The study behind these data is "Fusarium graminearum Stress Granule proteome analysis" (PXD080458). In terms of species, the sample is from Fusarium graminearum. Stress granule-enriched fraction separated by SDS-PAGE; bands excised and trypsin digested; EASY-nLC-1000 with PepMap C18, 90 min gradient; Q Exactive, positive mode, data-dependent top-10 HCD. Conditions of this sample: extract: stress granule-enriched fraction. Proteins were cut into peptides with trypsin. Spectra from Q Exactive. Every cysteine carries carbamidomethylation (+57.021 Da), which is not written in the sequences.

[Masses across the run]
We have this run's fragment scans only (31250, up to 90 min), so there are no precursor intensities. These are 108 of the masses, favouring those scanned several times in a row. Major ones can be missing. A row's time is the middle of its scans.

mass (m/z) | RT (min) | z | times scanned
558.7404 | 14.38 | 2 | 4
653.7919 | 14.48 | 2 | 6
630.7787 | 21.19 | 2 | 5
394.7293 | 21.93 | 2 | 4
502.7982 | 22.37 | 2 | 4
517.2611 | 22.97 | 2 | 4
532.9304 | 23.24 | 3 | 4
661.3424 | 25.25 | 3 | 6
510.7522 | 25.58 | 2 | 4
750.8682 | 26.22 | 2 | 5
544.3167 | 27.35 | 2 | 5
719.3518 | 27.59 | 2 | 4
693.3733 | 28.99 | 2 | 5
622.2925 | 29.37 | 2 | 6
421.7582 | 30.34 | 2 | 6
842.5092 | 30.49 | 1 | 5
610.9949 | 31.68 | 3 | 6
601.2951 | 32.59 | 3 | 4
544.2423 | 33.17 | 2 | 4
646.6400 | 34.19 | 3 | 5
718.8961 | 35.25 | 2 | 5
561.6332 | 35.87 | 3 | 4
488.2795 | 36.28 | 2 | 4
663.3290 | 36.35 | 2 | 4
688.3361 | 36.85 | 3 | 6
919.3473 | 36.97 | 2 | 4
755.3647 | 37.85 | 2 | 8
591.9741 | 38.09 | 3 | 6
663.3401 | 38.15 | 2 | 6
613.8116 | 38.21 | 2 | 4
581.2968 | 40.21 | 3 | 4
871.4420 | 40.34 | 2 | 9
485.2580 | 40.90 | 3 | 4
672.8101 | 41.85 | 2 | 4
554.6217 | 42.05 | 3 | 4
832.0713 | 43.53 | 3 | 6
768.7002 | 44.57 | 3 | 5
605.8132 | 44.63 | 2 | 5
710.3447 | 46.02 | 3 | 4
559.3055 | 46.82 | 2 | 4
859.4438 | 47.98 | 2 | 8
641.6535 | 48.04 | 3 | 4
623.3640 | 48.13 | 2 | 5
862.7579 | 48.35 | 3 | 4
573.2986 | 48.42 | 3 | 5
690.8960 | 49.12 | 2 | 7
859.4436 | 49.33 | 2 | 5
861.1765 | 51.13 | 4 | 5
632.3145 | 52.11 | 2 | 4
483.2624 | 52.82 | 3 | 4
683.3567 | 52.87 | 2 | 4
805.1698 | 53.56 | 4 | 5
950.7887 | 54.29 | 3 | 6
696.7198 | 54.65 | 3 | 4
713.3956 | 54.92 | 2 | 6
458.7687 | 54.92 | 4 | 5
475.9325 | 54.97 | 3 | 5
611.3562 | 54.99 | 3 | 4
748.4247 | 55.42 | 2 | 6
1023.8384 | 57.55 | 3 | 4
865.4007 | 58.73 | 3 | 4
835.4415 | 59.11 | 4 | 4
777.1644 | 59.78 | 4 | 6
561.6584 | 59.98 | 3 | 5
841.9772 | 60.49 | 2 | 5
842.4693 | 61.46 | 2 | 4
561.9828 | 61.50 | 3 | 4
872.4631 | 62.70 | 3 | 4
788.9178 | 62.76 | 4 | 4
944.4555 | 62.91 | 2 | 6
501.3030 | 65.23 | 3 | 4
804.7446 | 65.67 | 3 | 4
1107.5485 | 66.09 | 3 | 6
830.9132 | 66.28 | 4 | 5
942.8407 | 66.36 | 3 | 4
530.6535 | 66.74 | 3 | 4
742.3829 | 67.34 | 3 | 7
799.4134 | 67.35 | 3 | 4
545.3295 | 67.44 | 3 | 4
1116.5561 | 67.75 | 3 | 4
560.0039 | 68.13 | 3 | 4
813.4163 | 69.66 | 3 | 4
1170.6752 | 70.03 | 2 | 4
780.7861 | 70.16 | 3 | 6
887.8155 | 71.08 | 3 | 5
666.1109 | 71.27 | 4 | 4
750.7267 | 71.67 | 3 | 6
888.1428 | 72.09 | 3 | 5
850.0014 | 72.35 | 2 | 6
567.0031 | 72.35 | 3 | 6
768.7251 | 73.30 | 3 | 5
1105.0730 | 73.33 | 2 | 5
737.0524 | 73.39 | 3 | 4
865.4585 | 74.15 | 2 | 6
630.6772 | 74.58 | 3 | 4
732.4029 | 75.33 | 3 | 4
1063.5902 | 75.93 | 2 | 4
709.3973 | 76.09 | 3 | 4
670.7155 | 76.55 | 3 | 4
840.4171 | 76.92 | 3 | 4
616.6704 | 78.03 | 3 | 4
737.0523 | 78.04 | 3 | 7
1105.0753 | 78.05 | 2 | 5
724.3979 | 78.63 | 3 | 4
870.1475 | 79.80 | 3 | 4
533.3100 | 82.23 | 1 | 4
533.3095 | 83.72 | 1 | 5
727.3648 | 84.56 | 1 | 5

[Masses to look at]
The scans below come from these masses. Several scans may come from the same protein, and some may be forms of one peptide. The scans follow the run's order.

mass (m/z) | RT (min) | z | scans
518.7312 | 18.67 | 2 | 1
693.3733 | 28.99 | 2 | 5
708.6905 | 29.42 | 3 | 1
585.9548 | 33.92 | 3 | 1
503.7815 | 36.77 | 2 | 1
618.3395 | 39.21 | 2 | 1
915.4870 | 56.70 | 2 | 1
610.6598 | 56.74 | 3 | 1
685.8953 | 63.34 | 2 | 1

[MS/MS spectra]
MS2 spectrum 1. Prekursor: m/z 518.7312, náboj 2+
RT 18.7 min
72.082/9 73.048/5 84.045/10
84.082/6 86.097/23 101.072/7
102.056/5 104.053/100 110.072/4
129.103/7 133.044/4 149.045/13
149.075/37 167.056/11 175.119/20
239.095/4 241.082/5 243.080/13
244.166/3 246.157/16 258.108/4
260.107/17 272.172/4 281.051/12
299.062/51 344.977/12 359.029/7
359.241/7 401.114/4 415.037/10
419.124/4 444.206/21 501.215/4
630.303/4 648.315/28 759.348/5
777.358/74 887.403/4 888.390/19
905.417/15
Proposed peptides:
- MQEECIAR, probability 0.99
From: Prolidase (FUG_LOCUS477616, A0A4E9EKK7, Gibberella zeae)
What each peak is: y1 (175.12), y2 (246.16), y3 (359.24), y5 (648.32), y6 (777.36), y7 (905.42), b2 (260.11), y5-H2O (630.30), y6-H2O (759.35), y7-H2O (887.40), y7-NH3 (888.39), y7-H2O(2+) (444.21), b2-NH3 (243.08), int. QE (258.11), int. EEC-H2O (401.11), int. EEC (419.12), imm. E-H2O (84.05), imm. L/I (86.10), imm. Q (101.07), imm. E (102.06), imm. M (104.05), imm. C(cam) (133.04)

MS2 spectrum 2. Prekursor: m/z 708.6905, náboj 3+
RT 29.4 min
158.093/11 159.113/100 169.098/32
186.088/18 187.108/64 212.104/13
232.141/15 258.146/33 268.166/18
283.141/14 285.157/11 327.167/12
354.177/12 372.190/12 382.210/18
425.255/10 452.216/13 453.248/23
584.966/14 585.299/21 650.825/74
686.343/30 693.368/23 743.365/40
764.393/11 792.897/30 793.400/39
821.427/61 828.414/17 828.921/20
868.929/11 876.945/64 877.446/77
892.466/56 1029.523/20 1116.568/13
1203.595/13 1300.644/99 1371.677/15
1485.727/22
Proposed peptides:
- SVANPAVNAPSSHAGAGYGAIGR, probability 0.99
From: Uncharacterized protein (MDCFG202_LOCUS545827, A0A9N8RPH6, Gibberella zeae)
What each peak is: y2 (232.14), y7 (693.37), y9 (821.43), y10 (892.47), y11 (1029.52), y12 (1116.57), y13 (1203.60), y14 (1300.64), y14(2+) (650.83), y15 (1371.68), y15(2+) (686.34), y16 (1485.73), y16(2+) (743.37), y17(2+) (792.90), y18(2+) (828.41), y19(2+) (876.95), b2 (187.11), b3 (258.15), b4 (372.19), y1-NH3 (158.09), b2-H2O (169.10), b4-H2O (354.18), b5-NH3 (452.22), a2 (159.11), int. AN (186.09), int. NP (212.10), int. PAV (268.17), int. ANP (283.14), int. VAN (285.16), int. VANP (382.21), int. PAVNA (453.25), y17(2+)+i (793.40), y18(2+)+i (828.92), y19(2+)+i (877.45)

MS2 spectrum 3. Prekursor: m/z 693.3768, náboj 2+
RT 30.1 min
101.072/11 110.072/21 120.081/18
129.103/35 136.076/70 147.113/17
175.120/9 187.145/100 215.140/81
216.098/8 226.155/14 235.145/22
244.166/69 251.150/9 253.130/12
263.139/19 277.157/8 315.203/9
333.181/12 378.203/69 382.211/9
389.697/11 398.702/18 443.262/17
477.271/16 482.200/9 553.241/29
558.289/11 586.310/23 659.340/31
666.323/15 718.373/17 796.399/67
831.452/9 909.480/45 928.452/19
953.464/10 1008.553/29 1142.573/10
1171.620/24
Proposed peptides:
- TLYVIHTDQAPK, probability 0.99
From: Prolidase (FUG_LOCUS477616, A0A4E9EKK7, Gibberella zeae)
What each peak is: y1 (147.11), y2 (244.17), y3 (315.20), y4 (443.26), y5 (558.29), y6 (659.34), y7 (796.40), y7(2+) (398.70), y8 (909.48), y9 (1008.55), y10 (1171.62), y10(2+) (586.31), b2 (215.14), b3 (378.20), b4 (477.27), y1-H2O (129.10), y2-H2O (226.16), y7-H2O(2+) (389.70), a2 (187.15), int. YV-CO (235.15), int. IH (251.15), int. YV (263.14), int. LY (277.16), int. HTDQ (482.20), imm. Q (101.07), imm. H (110.07), imm. Y (136.08)

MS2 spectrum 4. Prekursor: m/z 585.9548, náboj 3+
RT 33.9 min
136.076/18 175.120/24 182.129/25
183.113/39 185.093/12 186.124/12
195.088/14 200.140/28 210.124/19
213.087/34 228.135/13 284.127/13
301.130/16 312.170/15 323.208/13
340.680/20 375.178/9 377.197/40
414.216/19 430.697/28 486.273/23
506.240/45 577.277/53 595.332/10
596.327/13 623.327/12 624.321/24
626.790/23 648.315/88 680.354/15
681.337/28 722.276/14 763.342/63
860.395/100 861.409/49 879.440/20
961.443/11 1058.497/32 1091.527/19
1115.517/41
Proposed peptides:
- QVLYHGPTPDAAEAMR, probability 0.99
From: Prolidase (FUG_LOCUS477616, A0A4E9EKK7, Gibberella zeae)
What each peak is: y1 (175.12), y3 (377.20), y4 (506.24), y5 (577.28), y6 (648.32), y7 (763.34), y8 (860.40), y8(2+) (430.70), y9 (961.44), y10 (1058.50), y11 (1115.52), y12(2+) (626.79), b2 (228.14), b2-H2O (210.12), b3-H2O (323.21), b4-H2O (486.27), b5-H2O (623.33), b5-NH3 (624.32), b5-H2O(2+) (312.17), b6-H2O (680.35), b6-NH3 (681.34), b6-H2O(2+) (340.68), b8-NH3 (879.44), b10-NH3 (1091.53), a2 (200.14), int. PD-CO (185.09), int. HG (195.09), int. PD (213.09), int. PDA (284.13), int. YH (301.13), int. LYH (414.22), imm. Y (136.08)

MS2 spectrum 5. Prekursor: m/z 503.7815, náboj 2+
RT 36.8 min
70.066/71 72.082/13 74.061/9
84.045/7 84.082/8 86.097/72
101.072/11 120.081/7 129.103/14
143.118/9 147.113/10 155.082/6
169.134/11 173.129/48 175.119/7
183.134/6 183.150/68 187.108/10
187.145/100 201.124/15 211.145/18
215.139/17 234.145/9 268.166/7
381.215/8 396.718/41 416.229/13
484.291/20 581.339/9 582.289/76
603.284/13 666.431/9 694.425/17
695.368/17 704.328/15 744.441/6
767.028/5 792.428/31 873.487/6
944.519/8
Proposed peptides:
- TLPIGGSFSK, probability 0.99
From: Prolidase (FUG_LOCUS477616, A0A4E9EKK7, Gibberella zeae)
What each peak is: y1 (147.11), y2 (234.15), y3 (381.22), y6 (582.29), y7 (695.37), y8 (792.43), y8(2+) (396.72), b2 (215.14), y1-H2O (129.10), a1 (74.06), a2 (187.15), int. LP-CO (183.15), int. LP (211.15), int. PIG (268.17), imm. P (70.07), imm. K-NH3 (84.08), imm. L/I (86.10), imm. F (120.08)

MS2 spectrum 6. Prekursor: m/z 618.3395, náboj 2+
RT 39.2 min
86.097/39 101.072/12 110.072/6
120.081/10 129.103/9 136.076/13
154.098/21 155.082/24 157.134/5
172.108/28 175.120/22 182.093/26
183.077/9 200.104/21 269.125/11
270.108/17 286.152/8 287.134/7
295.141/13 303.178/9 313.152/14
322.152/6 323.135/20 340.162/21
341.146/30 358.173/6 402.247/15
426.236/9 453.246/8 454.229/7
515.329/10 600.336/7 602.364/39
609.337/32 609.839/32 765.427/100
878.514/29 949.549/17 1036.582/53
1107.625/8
Proposed peptides:
- QASAIYSIVQR, probability 0.99
From: Prolidase (FUG_LOCUS477616, A0A4E9EKK7, Gibberella zeae)
What each peak is: y1 (175.12), y2 (303.18), y3 (402.25), y4 (515.33), y5 (602.36), y6 (765.43), y7 (878.51), y8 (949.55), y9 (1036.58), y10 (1107.63), b2 (200.10), b3 (287.13), b4 (358.17), y2-NH3 (286.15), b2-H2O (182.09), b2-NH3 (183.08), b3-H2O (269.13), b3-NH3 (270.11), b4-H2O (340.16), b4-NH3 (341.15), b5-H2O (453.25), b5-NH3 (454.23), a1 (101.07), a2 (172.11), parent-H2O(2+) (609.34), imm. L/I (86.10), imm. Y (136.08), parent-H2O(2+)+i (609.84)

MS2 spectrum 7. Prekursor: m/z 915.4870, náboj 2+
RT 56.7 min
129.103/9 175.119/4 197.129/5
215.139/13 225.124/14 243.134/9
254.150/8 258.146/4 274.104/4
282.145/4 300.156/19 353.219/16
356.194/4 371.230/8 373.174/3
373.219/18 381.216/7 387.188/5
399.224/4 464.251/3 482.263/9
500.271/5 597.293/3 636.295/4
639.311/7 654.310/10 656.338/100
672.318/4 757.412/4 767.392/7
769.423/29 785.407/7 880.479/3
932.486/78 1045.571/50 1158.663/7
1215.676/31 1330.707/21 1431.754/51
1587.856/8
Proposed peptides:
- ELGVTDGLIYLPGEPTR, probability 0.99
From: Prolidase (FUG_LOCUS477616, A0A4E9EKK7, Gibberella zeae)
What each peak is: y1 (175.12), y3 (373.22), y6 (656.34), y7 (769.42), y8 (932.49), y9 (1045.57), y10 (1158.66), y11 (1215.68), y12 (1330.71), y13 (1431.75), y15 (1587.86), b2 (243.13), b3 (300.16), b4 (399.22), b5 (500.27), b7 (672.32), b8 (785.41), y3-NH3 (356.19), y6-NH3 (639.31), b2-H2O (225.12), b3-H2O (282.15), b4-H2O (381.22), b5-H2O (482.26), b6-H2O (597.29), b7-H2O (654.31), b8-H2O (767.39), b9-H2O (880.48), a2 (215.14), a4 (371.23), a8 (757.41), int. GVT (258.15), int. TDG (274.10), int. GVTD (373.17), int. TDGL (387.19)

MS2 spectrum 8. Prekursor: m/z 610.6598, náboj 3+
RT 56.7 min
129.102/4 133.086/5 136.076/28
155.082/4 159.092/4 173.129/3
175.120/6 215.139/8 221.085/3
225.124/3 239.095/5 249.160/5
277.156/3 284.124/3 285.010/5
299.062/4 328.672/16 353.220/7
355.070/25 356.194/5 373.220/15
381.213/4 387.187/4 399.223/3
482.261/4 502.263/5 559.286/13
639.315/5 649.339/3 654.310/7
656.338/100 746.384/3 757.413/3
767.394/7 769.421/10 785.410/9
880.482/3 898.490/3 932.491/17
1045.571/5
The same neutral mass as scan 7, in a different charge state and at about the same time. Recurring here: that scan's b4, b8, y1, y3, y6, y7, y8 and y9.
Proposed peptides:
- ELGVTDGLIYLPGEPTR, probability 0.99
From: Prolidase (FUG_LOCUS477616, A0A4E9EKK7, Gibberella zeae)
What each peak is: y1 (175.12), y3 (373.22), y4 (502.26), y5 (559.29), y6 (656.34), y6(2+) (328.67), y7 (769.42), y8 (932.49), y9 (1045.57), b4 (399.22), b8 (785.41), b9 (898.49), y3-NH3 (356.19), y6-NH3 (639.32), b2-H2O (225.12), b4-H2O (381.21), b5-H2O (482.26), b7-H2O (654.31), b8-H2O (767.39), b9-H2O (880.48), a2 (215.14), a8 (757.41), int. PG (155.08), int. IY-CO (249.16), int. IY (277.16), int. PGE (284.12), int. TDGL (387.19), imm. Y (136.08)

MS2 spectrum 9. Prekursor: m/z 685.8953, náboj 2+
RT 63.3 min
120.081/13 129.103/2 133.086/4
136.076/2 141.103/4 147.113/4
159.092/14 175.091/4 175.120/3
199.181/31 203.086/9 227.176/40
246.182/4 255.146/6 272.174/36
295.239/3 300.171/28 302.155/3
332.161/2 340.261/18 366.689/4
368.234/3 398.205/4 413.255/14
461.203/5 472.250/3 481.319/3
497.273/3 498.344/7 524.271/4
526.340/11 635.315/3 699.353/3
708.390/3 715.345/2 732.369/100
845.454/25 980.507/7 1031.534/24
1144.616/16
Proposed peptides:
- LILWIPYAEPR, probability 0.99
From: Prolidase (FUG_LOCUS477616, A0A4E9EKK7, Gibberella zeae)
What each peak is: y1 (175.12), y2 (272.17), y4 (472.25), y5 (635.32), y6 (732.37), y6(2+) (366.69), y7 (845.45), y8 (1031.53), y9 (1144.62), b2 (227.18), b3 (340.26), b4 (526.34), y2-NH3 (255.15), y6-NH3 (715.35), a2 (199.18), a4 (498.34), int. LW (300.17), int. PYA (332.16), int. ILW (413.26), int. PYAE (461.20), imm. Y (136.08), imm. W (159.09)

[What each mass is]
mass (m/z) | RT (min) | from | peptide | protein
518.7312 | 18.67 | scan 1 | MQEECIAR | Prolidase (A0A4E9EKK7)
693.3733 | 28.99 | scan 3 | TLYVIHTDQAPK | Prolidase (A0A4E9EKK7)
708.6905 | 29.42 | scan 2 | SVANPAVNAPSSHAGAGYGAIGR | Uncharacterized protein (A0A9N8RPH6)
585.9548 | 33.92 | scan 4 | QVLYHGPTPDAAEAMR | Prolidase (A0A4E9EKK7)
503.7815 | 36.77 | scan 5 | TLPIGGSFSK | Prolidase (A0A4E9EKK7)
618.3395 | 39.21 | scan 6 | QASAIYSIVQR | Prolidase (A0A4E9EKK7)
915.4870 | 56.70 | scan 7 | ELGVTDGLIYLPGEPTR | Prolidase (A0A4E9EKK7)
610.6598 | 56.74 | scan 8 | ELGVTDGLIYLPGEPTR | Prolidase (A0A4E9EKK7)
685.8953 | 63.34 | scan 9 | LILWIPYAEPR | Prolidase (A0A4E9EKK7)

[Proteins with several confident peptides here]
- Scans 1, 3, 4, 5, 6, 7, 8 and 9: 7 peptides of Prolidase (FUG_LOCUS477616, A0A4E9EKK7, Gibberella zeae). These scans cover residues 1042-1058, 1097-1123, 1149-1160 and 1286-1314 of its 1504 residues.